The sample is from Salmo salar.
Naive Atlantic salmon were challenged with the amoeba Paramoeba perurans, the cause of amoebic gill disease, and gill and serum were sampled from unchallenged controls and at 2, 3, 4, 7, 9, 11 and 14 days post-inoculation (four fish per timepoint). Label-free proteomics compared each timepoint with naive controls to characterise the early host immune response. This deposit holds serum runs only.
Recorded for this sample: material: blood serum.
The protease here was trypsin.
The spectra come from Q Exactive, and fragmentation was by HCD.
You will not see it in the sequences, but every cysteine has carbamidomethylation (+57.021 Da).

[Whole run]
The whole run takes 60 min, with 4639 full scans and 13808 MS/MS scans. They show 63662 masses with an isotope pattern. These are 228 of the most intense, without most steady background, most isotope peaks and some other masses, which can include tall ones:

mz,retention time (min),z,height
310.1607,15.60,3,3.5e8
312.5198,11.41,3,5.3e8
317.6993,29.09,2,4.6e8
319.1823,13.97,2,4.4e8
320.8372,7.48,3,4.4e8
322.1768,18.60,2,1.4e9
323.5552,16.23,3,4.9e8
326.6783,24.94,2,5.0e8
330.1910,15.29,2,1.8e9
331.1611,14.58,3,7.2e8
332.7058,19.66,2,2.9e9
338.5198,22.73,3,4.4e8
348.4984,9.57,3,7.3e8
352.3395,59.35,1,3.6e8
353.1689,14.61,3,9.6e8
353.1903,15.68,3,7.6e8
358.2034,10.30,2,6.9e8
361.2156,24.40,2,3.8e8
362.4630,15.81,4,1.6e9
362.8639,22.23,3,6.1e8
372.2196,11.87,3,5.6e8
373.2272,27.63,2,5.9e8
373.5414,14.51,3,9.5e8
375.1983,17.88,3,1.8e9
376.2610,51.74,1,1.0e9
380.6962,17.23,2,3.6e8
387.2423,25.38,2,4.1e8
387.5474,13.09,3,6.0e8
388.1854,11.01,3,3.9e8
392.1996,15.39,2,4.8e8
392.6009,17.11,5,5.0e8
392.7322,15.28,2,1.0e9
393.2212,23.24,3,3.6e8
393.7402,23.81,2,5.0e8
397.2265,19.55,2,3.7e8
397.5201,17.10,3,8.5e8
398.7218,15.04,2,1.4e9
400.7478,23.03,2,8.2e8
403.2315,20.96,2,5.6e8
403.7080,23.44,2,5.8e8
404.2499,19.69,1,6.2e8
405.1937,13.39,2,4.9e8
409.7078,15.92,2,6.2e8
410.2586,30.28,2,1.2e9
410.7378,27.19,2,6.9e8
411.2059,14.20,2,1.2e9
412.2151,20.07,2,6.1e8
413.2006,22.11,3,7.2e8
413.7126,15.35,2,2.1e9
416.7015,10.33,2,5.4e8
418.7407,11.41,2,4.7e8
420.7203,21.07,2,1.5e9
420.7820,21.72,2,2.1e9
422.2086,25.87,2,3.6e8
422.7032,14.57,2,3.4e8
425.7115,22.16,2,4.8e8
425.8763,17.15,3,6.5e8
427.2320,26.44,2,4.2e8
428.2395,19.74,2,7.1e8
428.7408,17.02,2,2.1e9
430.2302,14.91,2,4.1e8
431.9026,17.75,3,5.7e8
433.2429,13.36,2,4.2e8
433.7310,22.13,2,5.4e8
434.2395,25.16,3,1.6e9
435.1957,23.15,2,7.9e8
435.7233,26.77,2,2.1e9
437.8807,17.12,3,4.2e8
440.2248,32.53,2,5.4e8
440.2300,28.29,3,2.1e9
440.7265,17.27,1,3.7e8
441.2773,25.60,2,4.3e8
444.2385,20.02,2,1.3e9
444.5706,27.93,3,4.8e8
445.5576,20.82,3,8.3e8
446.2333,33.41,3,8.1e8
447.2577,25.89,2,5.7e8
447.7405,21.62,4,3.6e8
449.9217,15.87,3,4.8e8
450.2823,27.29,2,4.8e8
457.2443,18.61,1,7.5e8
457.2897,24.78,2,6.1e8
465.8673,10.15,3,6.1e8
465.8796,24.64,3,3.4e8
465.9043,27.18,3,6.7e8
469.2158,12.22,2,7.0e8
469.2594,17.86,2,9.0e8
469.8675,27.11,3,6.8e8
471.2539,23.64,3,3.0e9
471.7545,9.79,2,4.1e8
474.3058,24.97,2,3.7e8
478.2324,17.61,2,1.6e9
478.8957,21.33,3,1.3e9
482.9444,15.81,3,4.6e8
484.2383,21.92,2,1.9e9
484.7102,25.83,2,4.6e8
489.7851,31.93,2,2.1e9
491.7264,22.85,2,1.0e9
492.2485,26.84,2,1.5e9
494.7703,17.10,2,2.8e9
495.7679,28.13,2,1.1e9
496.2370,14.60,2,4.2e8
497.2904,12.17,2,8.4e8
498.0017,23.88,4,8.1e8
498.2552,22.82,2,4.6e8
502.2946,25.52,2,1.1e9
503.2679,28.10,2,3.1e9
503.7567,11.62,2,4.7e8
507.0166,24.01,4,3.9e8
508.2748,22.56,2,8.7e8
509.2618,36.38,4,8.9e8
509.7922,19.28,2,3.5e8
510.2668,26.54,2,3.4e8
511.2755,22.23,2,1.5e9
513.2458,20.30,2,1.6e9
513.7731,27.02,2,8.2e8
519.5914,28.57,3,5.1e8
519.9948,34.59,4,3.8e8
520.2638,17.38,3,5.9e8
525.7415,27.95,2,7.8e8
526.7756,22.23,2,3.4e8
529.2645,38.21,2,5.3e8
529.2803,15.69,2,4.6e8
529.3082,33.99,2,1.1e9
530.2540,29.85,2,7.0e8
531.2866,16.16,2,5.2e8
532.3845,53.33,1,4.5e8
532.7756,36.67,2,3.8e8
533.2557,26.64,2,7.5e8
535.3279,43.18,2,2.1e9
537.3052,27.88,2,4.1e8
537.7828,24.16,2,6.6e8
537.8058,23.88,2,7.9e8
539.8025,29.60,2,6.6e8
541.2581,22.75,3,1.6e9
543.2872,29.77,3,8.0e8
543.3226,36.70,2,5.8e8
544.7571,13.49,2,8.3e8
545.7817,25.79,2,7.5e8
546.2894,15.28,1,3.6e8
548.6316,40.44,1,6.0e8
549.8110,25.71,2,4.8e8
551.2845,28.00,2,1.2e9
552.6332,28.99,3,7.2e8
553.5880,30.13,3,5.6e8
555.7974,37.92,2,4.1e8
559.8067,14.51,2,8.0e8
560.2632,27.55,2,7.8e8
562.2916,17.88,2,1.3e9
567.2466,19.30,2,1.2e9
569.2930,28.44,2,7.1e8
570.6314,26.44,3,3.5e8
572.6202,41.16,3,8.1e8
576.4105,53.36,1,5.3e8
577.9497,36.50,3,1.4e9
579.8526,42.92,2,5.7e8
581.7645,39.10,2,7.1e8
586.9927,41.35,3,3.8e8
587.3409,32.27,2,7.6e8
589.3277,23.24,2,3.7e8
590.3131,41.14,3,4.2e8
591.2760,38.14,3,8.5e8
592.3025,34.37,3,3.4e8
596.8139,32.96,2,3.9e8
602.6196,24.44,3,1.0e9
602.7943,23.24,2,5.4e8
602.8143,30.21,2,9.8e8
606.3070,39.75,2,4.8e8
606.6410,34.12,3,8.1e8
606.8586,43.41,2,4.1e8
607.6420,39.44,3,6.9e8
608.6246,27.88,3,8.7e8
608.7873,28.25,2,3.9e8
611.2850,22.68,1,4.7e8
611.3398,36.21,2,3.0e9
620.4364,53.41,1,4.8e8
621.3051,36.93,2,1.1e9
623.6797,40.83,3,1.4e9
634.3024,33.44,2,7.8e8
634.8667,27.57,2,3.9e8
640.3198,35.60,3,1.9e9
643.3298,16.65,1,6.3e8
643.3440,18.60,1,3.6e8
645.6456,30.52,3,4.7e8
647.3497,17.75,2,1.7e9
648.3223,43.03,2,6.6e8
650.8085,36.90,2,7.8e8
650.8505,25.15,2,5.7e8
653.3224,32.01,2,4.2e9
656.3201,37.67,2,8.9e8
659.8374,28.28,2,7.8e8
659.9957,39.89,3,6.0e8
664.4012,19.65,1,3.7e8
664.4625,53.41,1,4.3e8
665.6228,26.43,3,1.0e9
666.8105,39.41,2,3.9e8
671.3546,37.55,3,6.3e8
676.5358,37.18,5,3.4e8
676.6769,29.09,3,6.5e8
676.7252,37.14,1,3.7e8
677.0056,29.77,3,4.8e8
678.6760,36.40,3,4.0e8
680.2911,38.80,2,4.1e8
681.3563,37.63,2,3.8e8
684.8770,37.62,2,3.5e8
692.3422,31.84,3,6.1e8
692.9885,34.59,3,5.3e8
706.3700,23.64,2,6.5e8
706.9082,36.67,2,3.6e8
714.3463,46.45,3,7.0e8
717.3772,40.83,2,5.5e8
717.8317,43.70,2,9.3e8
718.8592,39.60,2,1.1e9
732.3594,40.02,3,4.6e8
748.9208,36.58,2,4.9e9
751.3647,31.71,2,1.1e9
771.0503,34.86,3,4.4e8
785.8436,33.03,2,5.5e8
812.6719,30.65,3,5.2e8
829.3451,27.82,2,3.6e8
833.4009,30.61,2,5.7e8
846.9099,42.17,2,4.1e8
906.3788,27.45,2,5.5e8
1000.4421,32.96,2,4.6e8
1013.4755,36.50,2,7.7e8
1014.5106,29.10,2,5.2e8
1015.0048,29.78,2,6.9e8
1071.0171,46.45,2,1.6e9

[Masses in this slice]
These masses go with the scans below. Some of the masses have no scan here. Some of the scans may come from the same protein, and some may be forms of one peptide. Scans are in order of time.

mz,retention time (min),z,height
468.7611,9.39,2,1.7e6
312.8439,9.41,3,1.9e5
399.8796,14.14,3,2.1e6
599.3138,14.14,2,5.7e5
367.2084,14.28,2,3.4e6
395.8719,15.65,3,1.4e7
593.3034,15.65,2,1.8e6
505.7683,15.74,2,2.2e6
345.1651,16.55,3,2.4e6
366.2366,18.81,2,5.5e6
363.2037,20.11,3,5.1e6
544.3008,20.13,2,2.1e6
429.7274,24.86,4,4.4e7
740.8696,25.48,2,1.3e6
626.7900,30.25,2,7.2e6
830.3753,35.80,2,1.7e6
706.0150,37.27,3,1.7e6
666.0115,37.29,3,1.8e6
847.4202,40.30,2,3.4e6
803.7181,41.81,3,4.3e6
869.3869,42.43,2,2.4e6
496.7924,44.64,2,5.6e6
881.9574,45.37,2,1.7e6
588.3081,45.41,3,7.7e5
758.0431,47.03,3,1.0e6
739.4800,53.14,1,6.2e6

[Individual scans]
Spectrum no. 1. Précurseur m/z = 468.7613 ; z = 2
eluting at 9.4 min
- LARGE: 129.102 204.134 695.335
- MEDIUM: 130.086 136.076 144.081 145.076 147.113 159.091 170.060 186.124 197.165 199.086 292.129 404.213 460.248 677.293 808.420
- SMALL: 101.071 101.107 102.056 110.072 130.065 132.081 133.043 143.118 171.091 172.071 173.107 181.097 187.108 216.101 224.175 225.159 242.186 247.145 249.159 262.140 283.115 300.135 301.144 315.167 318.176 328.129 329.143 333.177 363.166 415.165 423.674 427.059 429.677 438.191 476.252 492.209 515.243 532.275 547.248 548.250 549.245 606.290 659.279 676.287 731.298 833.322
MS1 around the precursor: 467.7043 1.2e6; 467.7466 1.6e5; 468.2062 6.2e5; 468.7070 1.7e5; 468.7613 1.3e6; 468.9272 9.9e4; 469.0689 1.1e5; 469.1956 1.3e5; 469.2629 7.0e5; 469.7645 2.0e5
Top hit: KLYQAEGK 99%
Protein: Apolipoprotein B-100 (LOC106571178, A0A1S3M854)
What each peak is: 147.113 -> y1, 204.134 -> y2, 333.177 -> y3, 404.213 -> y4, 532.275 -> y5, 695.335 -> y6, 808.420 -> y7, 242.186 -> b2, 129.102 -> y1-H2O, 130.086 -> y1-NH3, 186.124 -> y2-H2O, 187.108 -> y2-NH3, 315.167 -> y3-H2O, 515.243 -> y5-NH3, 224.175 -> b2-H2O, 225.159 -> b2-NH3, 101.107 -> a1, 460.248 -> precursor-NH3^2, 329.143 -> int. QAE, 363.166 -> int. YQA, 476.252 -> int. LYQA, 492.209 -> int. YQAE, 101.071 -> imm(Q), 102.056 -> imm(E), 136.076 -> imm(Y)

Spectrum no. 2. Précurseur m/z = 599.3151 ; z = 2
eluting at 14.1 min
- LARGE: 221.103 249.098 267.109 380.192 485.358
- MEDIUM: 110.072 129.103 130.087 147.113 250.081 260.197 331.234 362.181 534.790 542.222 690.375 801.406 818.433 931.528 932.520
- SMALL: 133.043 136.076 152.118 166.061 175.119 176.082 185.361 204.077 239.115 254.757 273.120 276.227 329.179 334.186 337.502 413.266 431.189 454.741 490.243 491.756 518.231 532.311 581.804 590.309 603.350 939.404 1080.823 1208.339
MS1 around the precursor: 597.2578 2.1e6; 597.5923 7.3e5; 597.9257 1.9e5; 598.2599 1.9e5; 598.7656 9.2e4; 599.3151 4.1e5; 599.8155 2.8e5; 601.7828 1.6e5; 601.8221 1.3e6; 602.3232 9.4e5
Top hit: EHIQSASNALK 99%
Protein: Apolipoprotein B-100 (LOC106571178, A0A1S3M854)
What each peak is: 147.113 -> y1, 260.197 -> y2, 331.234 -> y3, 532.311 -> y5, 603.350 -> y6, 690.375 -> y7, 818.433 -> y8, 931.528 -> y9, 534.790 -> y10^2, 267.109 -> b2, 380.192 -> b3, 129.103 -> y1-H2O, 130.087 -> y1-NH3, 801.406 -> y8-NH3, 249.098 -> b2-H2O, 362.181 -> b3-H2O, 490.243 -> b4-H2O, 239.115 -> a2, 590.309 -> precursor-H2O^2, 273.120 -> int. ASN, 329.179 -> int. IQS, 110.072 -> imm(H)

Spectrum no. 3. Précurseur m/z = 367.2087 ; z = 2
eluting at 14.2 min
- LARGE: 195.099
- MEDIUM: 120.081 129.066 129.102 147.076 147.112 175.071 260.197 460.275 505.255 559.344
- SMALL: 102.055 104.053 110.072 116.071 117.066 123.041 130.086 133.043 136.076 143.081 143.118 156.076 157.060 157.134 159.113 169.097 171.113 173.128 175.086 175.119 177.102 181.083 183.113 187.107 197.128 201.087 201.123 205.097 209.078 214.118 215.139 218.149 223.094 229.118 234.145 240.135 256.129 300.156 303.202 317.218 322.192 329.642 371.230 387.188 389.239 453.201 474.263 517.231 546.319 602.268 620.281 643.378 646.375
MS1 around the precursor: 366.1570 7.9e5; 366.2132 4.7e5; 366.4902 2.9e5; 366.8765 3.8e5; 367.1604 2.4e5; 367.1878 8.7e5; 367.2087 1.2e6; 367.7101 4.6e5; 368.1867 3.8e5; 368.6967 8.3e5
Top hit: SSVAELK 99%
Protein: Apolipoprotein B-100 (LOC106571178, A0A1S3M854)
What each peak is: 147.112 -> y1, 260.197 -> y2, 389.239 -> y3, 460.275 -> y4, 559.344 -> y5, 646.375 -> y6, 175.071 -> b2, 129.102 -> y1-H2O, 130.086 -> y1-NH3, 371.230 -> y3-H2O, 157.060 -> b2-H2O, 256.129 -> b3-H2O, 147.076 -> a2, 300.156 -> int. VAE, 387.188 -> int. SVAE, 102.055 -> imm(E)

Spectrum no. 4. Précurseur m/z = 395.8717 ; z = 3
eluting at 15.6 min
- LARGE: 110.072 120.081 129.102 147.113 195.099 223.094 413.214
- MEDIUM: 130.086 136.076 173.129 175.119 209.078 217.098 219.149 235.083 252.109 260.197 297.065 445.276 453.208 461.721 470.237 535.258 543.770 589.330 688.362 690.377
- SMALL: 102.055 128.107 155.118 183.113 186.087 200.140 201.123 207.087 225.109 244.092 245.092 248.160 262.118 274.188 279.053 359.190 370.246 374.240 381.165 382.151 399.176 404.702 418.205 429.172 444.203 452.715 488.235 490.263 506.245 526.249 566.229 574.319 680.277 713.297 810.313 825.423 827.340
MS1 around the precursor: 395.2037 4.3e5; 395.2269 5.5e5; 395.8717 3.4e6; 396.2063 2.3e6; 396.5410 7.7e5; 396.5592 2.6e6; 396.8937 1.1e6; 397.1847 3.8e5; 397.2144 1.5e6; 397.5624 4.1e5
Top hit: VFNHNEANLK 99%
Protein: Apolipoprotein B-100 (LOC106571178, A0A1S3M854)
What each peak is: 147.113 -> y1, 260.197 -> y2, 374.240 -> y3, 445.276 -> y4, 574.319 -> y5, 688.362 -> y6, 825.423 -> y7, 413.214 -> y7^2, 470.237 -> y8^2, 543.770 -> y9^2, 129.102 -> y1-H2O, 130.086 -> y1-NH3, 404.702 -> y7-NH3^2, 461.721 -> y8-NH3^2, 535.258 -> y9-NH3^2, 219.149 -> a2, 186.087 -> int. AN, 244.092 -> int. NE, 252.109 -> int. NH, 262.118 -> int. FN, 399.176 -> int. FNH, 429.172 -> int. NEAN, 102.055 -> imm(E), 110.072 -> imm(H), 120.081 -> imm(F)

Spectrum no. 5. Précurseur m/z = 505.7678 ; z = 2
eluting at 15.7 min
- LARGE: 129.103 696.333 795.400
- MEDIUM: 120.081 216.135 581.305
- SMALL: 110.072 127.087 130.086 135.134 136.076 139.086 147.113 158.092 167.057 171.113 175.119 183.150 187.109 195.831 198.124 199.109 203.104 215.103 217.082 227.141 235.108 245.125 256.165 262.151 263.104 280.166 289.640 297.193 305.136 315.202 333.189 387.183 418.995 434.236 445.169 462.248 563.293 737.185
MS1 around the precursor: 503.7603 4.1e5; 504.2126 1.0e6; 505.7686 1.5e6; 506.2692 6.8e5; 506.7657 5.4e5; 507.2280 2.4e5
Top hit: SKVDFTASR 99%
Protein: Apolipoprotein B-100 (LOC106571178, A0A1S3M854)
What each peak is: 175.119 -> y1, 262.151 -> y2, 333.189 -> y3, 434.236 -> y4, 581.305 -> y5, 696.333 -> y6, 795.400 -> y7, 462.248 -> y8^2, 216.135 -> b2, 315.202 -> b3, 158.092 -> y1-NH3, 245.125 -> y2-NH3, 563.293 -> y5-H2O, 198.124 -> b2-H2O, 199.109 -> b2-NH3, 297.193 -> b3-H2O, 187.109 -> int. VD-CO, 215.103 -> int. VD, 235.108 -> int. DF-CO, 263.104 -> int. DF, 120.081 -> imm(F)

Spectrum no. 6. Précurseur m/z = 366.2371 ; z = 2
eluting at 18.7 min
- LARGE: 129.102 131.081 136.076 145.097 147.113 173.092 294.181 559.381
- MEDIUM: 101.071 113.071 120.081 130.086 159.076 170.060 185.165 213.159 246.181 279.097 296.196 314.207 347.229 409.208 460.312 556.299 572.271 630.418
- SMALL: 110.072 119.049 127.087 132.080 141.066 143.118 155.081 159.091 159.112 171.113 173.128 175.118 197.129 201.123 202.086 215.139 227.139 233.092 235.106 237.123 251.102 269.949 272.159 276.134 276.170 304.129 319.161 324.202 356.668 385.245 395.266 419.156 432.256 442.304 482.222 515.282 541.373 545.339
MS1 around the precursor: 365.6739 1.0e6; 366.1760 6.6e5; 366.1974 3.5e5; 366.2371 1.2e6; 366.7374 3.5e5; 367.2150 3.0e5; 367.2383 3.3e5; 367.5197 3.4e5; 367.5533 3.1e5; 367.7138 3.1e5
Top hit: TAVLTVK 99%
Protein: Apolipoprotein B-100 (LOC106571178, A0A1S3M854)
What each peak is: 147.113 -> y1, 246.181 -> y2, 347.229 -> y3, 460.312 -> y4, 559.381 -> y5, 630.418 -> y6, 173.092 -> b2, 272.159 -> b3, 385.245 -> b4, 129.102 -> y1-H2O, 130.086 -> y1-NH3, 442.304 -> y4-H2O, 541.373 -> y5-H2O, 155.081 -> b2-H2O, 145.097 -> a2, 296.196 -> int. VLT-H2O, 314.207 -> int. VLT

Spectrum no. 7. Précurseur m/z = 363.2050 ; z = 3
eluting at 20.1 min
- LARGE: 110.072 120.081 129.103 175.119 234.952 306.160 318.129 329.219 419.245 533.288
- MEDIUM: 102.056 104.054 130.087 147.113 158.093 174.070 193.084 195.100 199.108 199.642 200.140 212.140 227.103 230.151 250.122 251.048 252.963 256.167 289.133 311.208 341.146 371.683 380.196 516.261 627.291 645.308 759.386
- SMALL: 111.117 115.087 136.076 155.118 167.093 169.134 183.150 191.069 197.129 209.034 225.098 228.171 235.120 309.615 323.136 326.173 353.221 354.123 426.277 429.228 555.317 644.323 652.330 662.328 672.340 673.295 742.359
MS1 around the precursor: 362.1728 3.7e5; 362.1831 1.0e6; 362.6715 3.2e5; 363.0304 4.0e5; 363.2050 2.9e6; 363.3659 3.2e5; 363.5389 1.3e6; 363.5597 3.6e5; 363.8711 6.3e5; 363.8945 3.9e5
Top hit: TKVPENIMR 90%
Protein: Apolipoprotein B-100 (LOC106571178, A0A1S3M854)
What each peak is: 175.119 -> y1, 306.160 -> y2, 419.245 -> y3, 533.288 -> y4, 662.328 -> y5, 759.386 -> y6, 380.196 -> y6^2, 230.151 -> b2, 329.219 -> b3, 426.277 -> b4, 555.317 -> b5, 158.093 -> y1-NH3, 289.133 -> y2-NH3, 516.261 -> y4-NH3, 644.323 -> y5-H2O, 645.308 -> y5-NH3, 742.359 -> y6-NH3, 371.683 -> y6-NH3^2, 212.140 -> b2-H2O, 311.208 -> b3-H2O, 652.330 -> b6-NH3, 169.134 -> int. VP-CO, 197.129 -> int. VP, 199.108 -> int. PE-CO, 227.103 -> int. PE, 228.171 -> int. KV, 323.136 -> int. PEN-H2O, 326.173 -> int. VPE, 341.146 -> int. PEN, 102.056 -> imm(E), 104.054 -> imm(M)

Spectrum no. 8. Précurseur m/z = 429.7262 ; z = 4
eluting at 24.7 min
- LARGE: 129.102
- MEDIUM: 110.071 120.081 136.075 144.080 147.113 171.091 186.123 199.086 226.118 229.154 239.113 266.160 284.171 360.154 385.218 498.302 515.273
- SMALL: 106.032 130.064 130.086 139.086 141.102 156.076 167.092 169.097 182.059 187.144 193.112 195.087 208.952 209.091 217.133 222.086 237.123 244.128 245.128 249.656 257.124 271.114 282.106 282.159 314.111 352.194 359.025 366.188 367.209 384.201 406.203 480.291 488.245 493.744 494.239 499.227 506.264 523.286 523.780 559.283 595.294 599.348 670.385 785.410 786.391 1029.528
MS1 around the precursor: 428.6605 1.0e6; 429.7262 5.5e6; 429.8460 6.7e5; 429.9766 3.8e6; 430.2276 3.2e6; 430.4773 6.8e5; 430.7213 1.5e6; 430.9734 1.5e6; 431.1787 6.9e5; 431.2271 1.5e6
Top hit: unidentified

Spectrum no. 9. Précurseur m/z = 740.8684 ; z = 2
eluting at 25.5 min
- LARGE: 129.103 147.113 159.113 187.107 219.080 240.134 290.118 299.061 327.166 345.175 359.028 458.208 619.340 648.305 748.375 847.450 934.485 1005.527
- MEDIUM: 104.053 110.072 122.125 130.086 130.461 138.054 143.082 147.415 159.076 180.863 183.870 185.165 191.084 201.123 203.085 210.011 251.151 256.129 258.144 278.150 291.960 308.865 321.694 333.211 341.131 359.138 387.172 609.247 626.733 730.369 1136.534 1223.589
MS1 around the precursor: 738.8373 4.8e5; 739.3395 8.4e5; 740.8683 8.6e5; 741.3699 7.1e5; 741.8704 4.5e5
Top hit: ASVSMASVEGTQSVK 99%
Protein: a variant or close relative of Complement C4-B (LOC106581002, A0A1S3NRS7)
What each peak is: 147.113 -> y1, 333.211 -> y3, 619.340 -> y6, 748.375 -> y7, 847.450 -> y8, 934.485 -> y9, 1005.527 -> y10, 1223.589 -> y12, 159.076 -> b2, 258.144 -> b3, 345.175 -> b4, 129.103 -> y1-H2O, 130.086 -> y1-NH3, 730.369 -> y7-H2O, 240.134 -> b3-H2O, 327.166 -> b4-H2O, 458.208 -> b5-H2O, 159.113 -> int. SV-CO, 187.107 -> int. SV, 191.084 -> int. SM-CO, 203.085 -> int. MA, 219.080 -> int. SM, 290.118 -> int. SMA, 104.053 -> imm(M)

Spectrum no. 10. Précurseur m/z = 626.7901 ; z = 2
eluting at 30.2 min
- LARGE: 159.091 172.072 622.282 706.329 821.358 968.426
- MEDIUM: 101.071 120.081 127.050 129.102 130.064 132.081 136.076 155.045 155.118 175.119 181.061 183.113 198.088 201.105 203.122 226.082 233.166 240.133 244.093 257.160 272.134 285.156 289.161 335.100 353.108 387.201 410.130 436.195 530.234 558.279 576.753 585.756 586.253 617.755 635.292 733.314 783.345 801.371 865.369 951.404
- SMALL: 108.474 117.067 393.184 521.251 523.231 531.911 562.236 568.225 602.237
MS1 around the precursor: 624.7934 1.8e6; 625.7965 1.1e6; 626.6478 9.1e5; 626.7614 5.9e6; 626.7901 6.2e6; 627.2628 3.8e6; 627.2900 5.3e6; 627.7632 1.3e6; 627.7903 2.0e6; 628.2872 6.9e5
Top hit: GNLFDANTMNR 99%
Protein: Apolipoprotein B-100 (LOC106571178, A0A1S3M854)
What each peak is: 175.119 -> y1, 289.161 -> y2, 521.251 -> y4, 635.292 -> y5, 706.329 -> y6, 821.358 -> y7, 968.426 -> y8, 172.072 -> b2, 285.156 -> b3, 272.134 -> y2-NH3, 951.404 -> y8-NH3, 155.045 -> b2-NH3, 257.160 -> a3, 120.081 -> imm(F)

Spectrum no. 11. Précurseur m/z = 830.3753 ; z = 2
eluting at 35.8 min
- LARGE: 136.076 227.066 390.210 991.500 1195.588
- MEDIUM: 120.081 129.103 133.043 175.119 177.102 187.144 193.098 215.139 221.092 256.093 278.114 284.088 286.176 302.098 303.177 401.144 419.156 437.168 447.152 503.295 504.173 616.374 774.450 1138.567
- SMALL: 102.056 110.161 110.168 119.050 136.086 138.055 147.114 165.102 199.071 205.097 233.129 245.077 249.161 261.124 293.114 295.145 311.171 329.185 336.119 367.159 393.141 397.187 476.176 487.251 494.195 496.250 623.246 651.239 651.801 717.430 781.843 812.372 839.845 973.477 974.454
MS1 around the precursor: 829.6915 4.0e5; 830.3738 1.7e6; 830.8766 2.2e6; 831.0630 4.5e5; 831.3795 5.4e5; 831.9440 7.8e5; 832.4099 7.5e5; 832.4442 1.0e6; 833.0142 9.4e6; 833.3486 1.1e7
Top hit: EDGYGFCGGTLISQR 99%
Protein: Coagulation factor IX (FA9, C0HAI5)
What each peak is: 175.119 -> y1, 303.177 -> y2, 390.210 -> y3, 503.295 -> y4, 616.374 -> y5, 717.430 -> y6, 774.450 -> y7, 991.500 -> y9, 496.250 -> y9^2, 1138.567 -> y10, 1195.588 -> y11, 245.077 -> b2, 302.098 -> b3, 487.251 -> y9-H2O^2, 227.066 -> b2-H2O, 284.088 -> b3-H2O, 447.152 -> b4-H2O, 504.173 -> b5-H2O, 651.239 -> b6-H2O, 102.056 -> a1, 177.102 -> int. GF-CO, 187.144 -> int. TL-CO, 193.098 -> int. GY-CO, 205.097 -> int. GF, 215.139 -> int. TL, 221.092 -> int. GY, 278.114 -> int. GYG, 311.171 -> int. ISQ-H2O, 329.185 -> int. ISQ, 336.119 -> int. DGY, 393.141 -> int. DGYG, 120.081 -> imm(F), 133.043 -> imm(C(cam)), 136.076 -> imm(Y)

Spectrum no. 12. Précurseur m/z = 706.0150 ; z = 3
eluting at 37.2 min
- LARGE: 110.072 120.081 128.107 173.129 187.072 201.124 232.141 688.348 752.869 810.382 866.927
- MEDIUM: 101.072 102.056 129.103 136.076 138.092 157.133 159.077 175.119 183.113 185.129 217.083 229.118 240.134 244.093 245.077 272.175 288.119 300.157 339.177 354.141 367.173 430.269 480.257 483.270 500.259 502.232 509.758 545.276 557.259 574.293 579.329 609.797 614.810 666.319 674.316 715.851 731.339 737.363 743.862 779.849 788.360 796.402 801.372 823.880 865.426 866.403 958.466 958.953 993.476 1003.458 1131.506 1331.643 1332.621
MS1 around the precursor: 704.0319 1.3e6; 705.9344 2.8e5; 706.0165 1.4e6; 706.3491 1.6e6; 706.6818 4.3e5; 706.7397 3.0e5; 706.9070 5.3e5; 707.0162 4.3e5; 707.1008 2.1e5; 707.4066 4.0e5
Top hit: VTGEGELVSIQHEYNIDGR 99%
Protein: a variant or close relative of Complement C4-B (LOC106581002, A0A1S3NRS7)
What each peak is: 175.119 -> y1, 232.141 -> y2, 574.293 -> y5, 737.363 -> y6, 866.403 -> y7, 1003.458 -> y8, 502.232 -> y8^2, 1131.506 -> y9, 1331.643 -> y11, 666.319 -> y11^2, 715.851 -> y12^2, 865.426 -> y15^2, 958.466 -> y17^2, 201.124 -> b2, 557.259 -> y5-NH3, 183.113 -> b2-H2O, 240.134 -> b3-H2O, 173.129 -> a2, 244.093 -> int. GEG, 288.119 -> int. TGE, 300.157 -> int. GEL, 101.072 -> imm(Q), 102.056 -> imm(E), 110.072 -> imm(H), 136.076 -> imm(Y)

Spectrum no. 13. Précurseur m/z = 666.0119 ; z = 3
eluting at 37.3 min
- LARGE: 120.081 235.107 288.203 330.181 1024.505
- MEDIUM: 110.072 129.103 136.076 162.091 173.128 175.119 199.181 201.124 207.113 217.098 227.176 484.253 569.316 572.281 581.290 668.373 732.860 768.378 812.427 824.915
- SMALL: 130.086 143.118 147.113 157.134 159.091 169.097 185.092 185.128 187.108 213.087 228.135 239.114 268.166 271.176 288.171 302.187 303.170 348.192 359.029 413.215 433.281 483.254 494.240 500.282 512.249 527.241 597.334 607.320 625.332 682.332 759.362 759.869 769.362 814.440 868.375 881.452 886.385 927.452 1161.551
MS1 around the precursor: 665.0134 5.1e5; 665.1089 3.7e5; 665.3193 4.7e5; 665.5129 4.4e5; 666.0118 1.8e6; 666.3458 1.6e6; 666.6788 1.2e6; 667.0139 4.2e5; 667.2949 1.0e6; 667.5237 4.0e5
Top hit: FSILATTTHPDGSPAPDLR 99%
Protein: a variant or close relative of Complement C4-B (LOC106581002, A0A1S3NRS7)
What each peak is: 175.119 -> y1, 288.203 -> y2, 500.282 -> y4, 668.373 -> y6, 812.427 -> y8, 927.452 -> y9, 1024.505 -> y10, 1161.551 -> y11, 581.290 -> y11^2, 682.332 -> y13^2, 732.860 -> y14^2, 768.378 -> y15^2, 824.915 -> y16^2, 881.452 -> y17^2, 235.107 -> b2, 348.192 -> b3, 271.176 -> y2-NH3, 483.254 -> y4-NH3, 572.281 -> y11-H2O^2, 759.362 -> y15-H2O^2, 759.869 -> y15-NH3^2, 217.098 -> b2-H2O, 330.181 -> b3-H2O, 207.113 -> a2, 157.134 -> int. LA-CO, 169.097 -> int. PA, 173.128 -> int. SI-CO, 185.092 -> int. SP, 185.128 -> int. LA, 199.181 -> int. IL-CO, 201.124 -> int. SI, 213.087 -> int. PD, 227.176 -> int. IL, 239.114 -> int. TH, 110.072 -> imm(H), 120.081 -> imm(F)

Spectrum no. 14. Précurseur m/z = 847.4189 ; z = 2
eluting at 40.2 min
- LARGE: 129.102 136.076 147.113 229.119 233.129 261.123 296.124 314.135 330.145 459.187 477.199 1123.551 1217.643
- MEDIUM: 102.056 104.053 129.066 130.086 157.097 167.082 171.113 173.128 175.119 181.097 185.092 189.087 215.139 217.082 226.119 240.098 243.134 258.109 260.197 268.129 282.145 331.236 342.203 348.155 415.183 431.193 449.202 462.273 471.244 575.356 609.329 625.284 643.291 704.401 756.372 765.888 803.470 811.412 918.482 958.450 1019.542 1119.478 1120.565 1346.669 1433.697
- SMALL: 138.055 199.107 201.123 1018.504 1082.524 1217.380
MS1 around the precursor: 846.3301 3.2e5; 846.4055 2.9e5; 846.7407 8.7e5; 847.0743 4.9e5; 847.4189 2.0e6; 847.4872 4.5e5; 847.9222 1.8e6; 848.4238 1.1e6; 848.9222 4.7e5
Top hit: YPSEPTTDVEIMALK 99%
Protein: Apolipoprotein B-100 (LOC106571178, A0A1S3M854)
What each peak is: 147.113 -> y1, 260.197 -> y2, 331.236 -> y3, 462.273 -> y4, 575.356 -> y5, 704.401 -> y6, 803.470 -> y7, 1019.542 -> y9, 1217.643 -> y11, 609.329 -> y11^2, 765.888 -> y14^2, 261.123 -> b2, 348.155 -> b3, 477.199 -> b4, 1119.478 -> b10, 129.102 -> y1-H2O, 130.086 -> y1-NH3, 330.145 -> b3-H2O, 459.187 -> b4-H2O, 233.129 -> a2, 449.202 -> a4, 157.097 -> int. PS-CO, 167.082 -> int. PS-H2O, 171.113 -> int. PT-CO, 181.097 -> int. PT-H2O, 185.092 -> int. PS, 189.087 -> int. SE-CO, 199.107 -> int. PT, 215.139 -> int. EI-CO, 217.082 -> int. SE, 243.134 -> int. EI, 296.124 -> int. PSE-H2O, 314.135 -> int. PSE, 415.183 -> int. SEPT, 643.291 -> int. PTTDVE, 102.056 -> imm(E), 104.053 -> imm(M), 136.076 -> imm(Y)
Likely also present: VEIEVPQSCSYILR, 2+, precursor 846.93. Ions: 175.119 -> y1, 229.119 -> b2, 342.203 -> b3, 471.244 -> b4, 811.412 -> y6, 1123.551 -> y9

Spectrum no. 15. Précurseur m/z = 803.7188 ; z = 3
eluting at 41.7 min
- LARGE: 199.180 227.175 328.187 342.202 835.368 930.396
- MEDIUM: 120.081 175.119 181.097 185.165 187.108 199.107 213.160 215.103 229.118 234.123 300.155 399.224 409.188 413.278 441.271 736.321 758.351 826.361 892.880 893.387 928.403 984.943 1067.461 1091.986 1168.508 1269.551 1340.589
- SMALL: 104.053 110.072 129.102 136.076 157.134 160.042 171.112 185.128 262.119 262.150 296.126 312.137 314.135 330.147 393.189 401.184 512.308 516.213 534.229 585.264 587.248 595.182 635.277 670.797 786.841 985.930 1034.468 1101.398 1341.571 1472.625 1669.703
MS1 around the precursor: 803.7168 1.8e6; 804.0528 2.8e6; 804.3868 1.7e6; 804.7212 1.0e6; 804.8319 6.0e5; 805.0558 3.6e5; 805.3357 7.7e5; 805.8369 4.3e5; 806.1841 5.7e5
Top hit: ILDVLADPTMATTHGDYTTMSR 99%
Protein: Apolipoprotein B-100 (LOC106571178, A0A1S3M854)
What each peak is: 175.119 -> y1, 262.150 -> y2, 393.189 -> y3, 758.351 -> y6, 930.396 -> y8, 1067.461 -> y9, 534.229 -> y9^2, 1168.508 -> y10, 1269.551 -> y11, 635.277 -> y11^2, 1340.589 -> y12, 670.797 -> y12^2, 736.321 -> y13^2, 786.841 -> y14^2, 835.368 -> y15^2, 892.880 -> y16^2, 928.403 -> y17^2, 984.943 -> y18^2, 1034.468 -> y19^2, 1091.986 -> y20^2, 227.175 -> b2, 342.202 -> b3, 441.271 -> b4, 826.361 -> y15-H2O^2, 199.180 -> a2, 413.278 -> a4, 157.134 -> int. LA-CO, 171.112 -> int. PT-CO, 181.097 -> int. PT-H2O, 185.128 -> int. LA, 185.165 -> int. VL-CO, 187.108 -> int. DV-CO, 199.107 -> int. PT, 213.160 -> int. VL, 215.103 -> int. DV, 229.118 -> int. LD, 296.126 -> int. DPT-H2O, 300.155 -> int. LAD, 312.137 -> int. PTM-H2O, 314.135 -> int. DPT, 328.187 -> int. LDV, 330.147 -> int. PTM, 399.224 -> int. DVLA, 401.184 -> int. PTMA, 104.053 -> imm(M), 110.072 -> imm(H), 136.076 -> imm(Y), 893.387 -> y16^2 M+1

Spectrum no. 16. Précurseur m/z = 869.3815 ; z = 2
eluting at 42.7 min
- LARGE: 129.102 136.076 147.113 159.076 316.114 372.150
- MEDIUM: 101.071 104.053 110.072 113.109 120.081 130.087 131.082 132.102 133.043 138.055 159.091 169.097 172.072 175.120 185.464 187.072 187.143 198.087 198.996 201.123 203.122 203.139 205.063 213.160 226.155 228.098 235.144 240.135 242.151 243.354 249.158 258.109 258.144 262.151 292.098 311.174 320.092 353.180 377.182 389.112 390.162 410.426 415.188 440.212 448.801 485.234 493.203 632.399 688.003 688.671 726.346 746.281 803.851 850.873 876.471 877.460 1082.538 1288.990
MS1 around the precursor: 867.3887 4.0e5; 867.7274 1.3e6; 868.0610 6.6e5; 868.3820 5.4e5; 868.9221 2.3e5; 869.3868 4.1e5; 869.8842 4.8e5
Top hit: not identified

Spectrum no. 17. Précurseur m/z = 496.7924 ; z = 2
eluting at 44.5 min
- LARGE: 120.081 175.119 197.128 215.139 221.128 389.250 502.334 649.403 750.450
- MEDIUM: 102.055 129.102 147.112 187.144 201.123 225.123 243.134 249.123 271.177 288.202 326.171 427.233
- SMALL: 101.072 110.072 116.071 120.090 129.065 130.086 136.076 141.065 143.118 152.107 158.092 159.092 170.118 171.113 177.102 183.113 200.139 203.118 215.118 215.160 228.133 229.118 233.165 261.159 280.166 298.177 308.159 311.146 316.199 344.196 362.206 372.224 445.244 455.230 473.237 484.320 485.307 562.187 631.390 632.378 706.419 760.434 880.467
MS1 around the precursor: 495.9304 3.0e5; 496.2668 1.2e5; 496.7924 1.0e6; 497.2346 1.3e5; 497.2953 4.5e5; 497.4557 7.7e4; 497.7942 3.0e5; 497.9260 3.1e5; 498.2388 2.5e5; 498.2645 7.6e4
Top hit: ELTFLTLR 99%
Protein: Apolipoprotein B-100 (LOC106571178, A0A1S3M854)
What each peak is: 175.119 -> y1, 288.202 -> y2, 389.250 -> y3, 502.334 -> y4, 649.403 -> y5, 750.450 -> y6, 243.134 -> b2, 158.092 -> y1-NH3, 271.177 -> y2-NH3, 372.224 -> y3-NH3, 484.320 -> y4-H2O, 485.307 -> y4-NH3, 631.390 -> y5-H2O, 632.378 -> y5-NH3, 316.199 -> y5-H2O^2, 225.123 -> b2-H2O, 326.171 -> b3-H2O, 473.237 -> b4-H2O, 102.055 -> a1, 215.139 -> a2, 221.128 -> int. TF-CO, 233.165 -> int. FL-CO, 249.123 -> int. TF, 261.159 -> int. FL, 344.196 -> int. LTF-H2O, 362.206 -> int. LTF, 120.081 -> imm(F)

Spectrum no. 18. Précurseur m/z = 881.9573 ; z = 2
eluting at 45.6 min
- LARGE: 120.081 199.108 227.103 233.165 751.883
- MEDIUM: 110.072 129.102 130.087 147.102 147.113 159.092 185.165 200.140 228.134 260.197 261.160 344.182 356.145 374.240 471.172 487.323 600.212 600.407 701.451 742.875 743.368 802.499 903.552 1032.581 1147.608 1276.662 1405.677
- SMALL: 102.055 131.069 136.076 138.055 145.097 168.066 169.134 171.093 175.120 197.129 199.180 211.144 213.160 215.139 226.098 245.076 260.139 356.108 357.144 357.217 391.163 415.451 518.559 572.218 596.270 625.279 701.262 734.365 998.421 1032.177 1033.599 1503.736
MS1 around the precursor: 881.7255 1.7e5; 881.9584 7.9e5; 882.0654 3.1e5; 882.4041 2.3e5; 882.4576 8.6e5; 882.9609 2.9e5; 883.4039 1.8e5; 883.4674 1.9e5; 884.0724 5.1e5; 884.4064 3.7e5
Top hit: LFPEEDETTTILNIK 99%
Protein: Apolipoprotein B-100 (LOC106571178, A0A1S3M854)
What each peak is: 147.113 -> y1, 260.197 -> y2, 374.240 -> y3, 487.323 -> y4, 600.407 -> y5, 701.451 -> y6, 802.499 -> y7, 903.552 -> y8, 1276.662 -> y11, 751.883 -> y13^2, 261.160 -> b2, 129.102 -> y1-H2O, 130.087 -> y1-NH3, 357.217 -> y3-NH3, 742.875 -> y13-H2O^2, 743.368 -> y13-NH3^2, 233.165 -> a2, 197.129 -> int. TI-H2O, 199.108 -> int. PE-CO, 200.140 -> int. LN-CO, 215.139 -> int. TI, 227.103 -> int. PE, 228.134 -> int. LN, 245.076 -> int. ED, 356.145 -> int. PEE, 471.172 -> int. PEED, 600.212 -> int. PEEDE, 701.262 -> int. PEEDET, 102.055 -> imm(E), 120.081 -> imm(F)

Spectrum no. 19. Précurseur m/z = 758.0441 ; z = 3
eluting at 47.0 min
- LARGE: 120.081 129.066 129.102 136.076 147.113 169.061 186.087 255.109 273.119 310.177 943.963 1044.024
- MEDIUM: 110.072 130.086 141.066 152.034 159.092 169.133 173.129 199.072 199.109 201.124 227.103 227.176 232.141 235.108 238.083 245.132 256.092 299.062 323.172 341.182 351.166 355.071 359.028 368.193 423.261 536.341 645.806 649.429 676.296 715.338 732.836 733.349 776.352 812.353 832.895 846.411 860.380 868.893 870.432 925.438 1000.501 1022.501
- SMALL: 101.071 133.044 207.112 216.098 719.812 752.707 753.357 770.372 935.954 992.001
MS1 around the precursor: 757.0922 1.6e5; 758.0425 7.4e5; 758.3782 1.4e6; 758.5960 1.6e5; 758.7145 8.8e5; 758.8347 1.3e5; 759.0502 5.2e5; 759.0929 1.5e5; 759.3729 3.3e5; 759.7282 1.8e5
Top hit: GQSLFSLATQSHDNDLLLYK plus a sodium ion in place of a proton (+21.982 Da), site not determined 90%
Protein: Pentraxin family member (LOC100136583, P79905)
What each peak is: 147.113 -> y1, 310.177 -> y2, 423.261 -> y3, 536.341 -> y4, 649.429 -> y5, 770.372 -> y13^2, 870.432 -> y15^2, 943.963 -> y16^2, 1000.501 -> y17^2, 1044.024 -> y18^2, 186.087 -> b2, 273.119 -> b3, 812.353 -> b15^2, 868.893 -> b16^2, 925.438 -> b17^2, 129.102 -> y1-H2O, 130.086 -> y1-NH3, 992.001 -> y17-NH3^2, 169.061 -> b2-NH3, 255.109 -> b3-H2O, 256.092 -> b3-NH3, 368.193 -> b4-H2O, 860.380 -> b16-NH3^2, 173.129 -> int. SL-CO, 201.124 -> int. SL, 207.112 -> int. FS-CO, 216.098 -> int. QS, 227.176 -> int. LL, 235.108 -> int. FS, 101.071 -> imm(Q), 110.072 -> imm(H), 120.081 -> imm(F), 136.076 -> imm(Y)

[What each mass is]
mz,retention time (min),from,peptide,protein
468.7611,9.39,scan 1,KLYQAEGK,Apolipoprotein B-100 (A0A1S3M854)
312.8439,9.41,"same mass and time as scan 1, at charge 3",KLYQAEGK,Apolipoprotein B-100 (A0A1S3M854)
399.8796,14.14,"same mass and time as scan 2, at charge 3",EHIQSASNALK,Apolipoprotein B-100 (A0A1S3M854)
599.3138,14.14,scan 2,EHIQSASNALK,Apolipoprotein B-100 (A0A1S3M854)
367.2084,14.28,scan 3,SSVAELK,Apolipoprotein B-100 (A0A1S3M854)
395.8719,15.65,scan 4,VFNHNEANLK,Apolipoprotein B-100 (A0A1S3M854)
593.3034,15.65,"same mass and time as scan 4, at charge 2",VFNHNEANLK,Apolipoprotein B-100 (A0A1S3M854)
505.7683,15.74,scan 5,SKVDFTASR,Apolipoprotein B-100 (A0A1S3M854)
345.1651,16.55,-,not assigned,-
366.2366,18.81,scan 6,TAVLTVK,Apolipoprotein B-100 (A0A1S3M854)
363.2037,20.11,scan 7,TKVPENIMR,Apolipoprotein B-100 (A0A1S3M854)
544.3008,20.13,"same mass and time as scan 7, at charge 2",TKVPENIMR,Apolipoprotein B-100 (A0A1S3M854)
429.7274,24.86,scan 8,not assigned,-
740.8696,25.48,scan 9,ASVSMASVEGTQSVK,a variant or close relative of Complement C4-B (A0A1S3NRS7)
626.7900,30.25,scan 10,GNLFDANTMNR,Apolipoprotein B-100 (A0A1S3M854)
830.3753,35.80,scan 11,EDGYGFCGGTLISQR,FA9
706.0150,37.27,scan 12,VTGEGELVSIQHEYNIDGR,a variant or close relative of Complement C4-B (A0A1S3NRS7)
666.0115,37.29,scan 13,FSILATTTHPDGSPAPDLR,a variant or close relative of Complement C4-B (A0A1S3NRS7)
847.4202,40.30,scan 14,YPSEPTTDVEIMALK,Apolipoprotein B-100 (A0A1S3M854)
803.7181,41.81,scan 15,ILDVLADPTMATTHGDYTTMSR,Apolipoprotein B-100 (A0A1S3M854)
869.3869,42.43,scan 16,not assigned,-
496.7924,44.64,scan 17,ELTFLTLR,Apolipoprotein B-100 (A0A1S3M854)
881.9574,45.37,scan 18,LFPEEDETTTILNIK,Apolipoprotein B-100 (A0A1S3M854)
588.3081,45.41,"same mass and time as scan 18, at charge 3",LFPEEDETTTILNIK,Apolipoprotein B-100 (A0A1S3M854)
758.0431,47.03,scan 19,GQSLFSLATQSHDNDLLLYK with a sodium ion in place of a proton (+21.982 Da); the site is not settled,Pentraxin family member (P79905)
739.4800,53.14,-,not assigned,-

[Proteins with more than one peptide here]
- Scans 1, 2, 3, 4, 5, 6, 7, 10, 14, 15, 17 and 18: 12 peptides of Apolipoprotein B-100 (LOC106571178, A0A1S3M854). These scans cover residues 135-149, 287-296, 441-448, 473-480, 615-636, 741-749, 1566-1574, 1697-1707, 2177-2187, 2501-2507, 2809-2815 and 2949-2963 of its 3313 residues.
- Scans 9, 12 and 13: 3 peptides of Complement C4-B (LOC106581002, A0A1S3NRS7) or of its close relatives.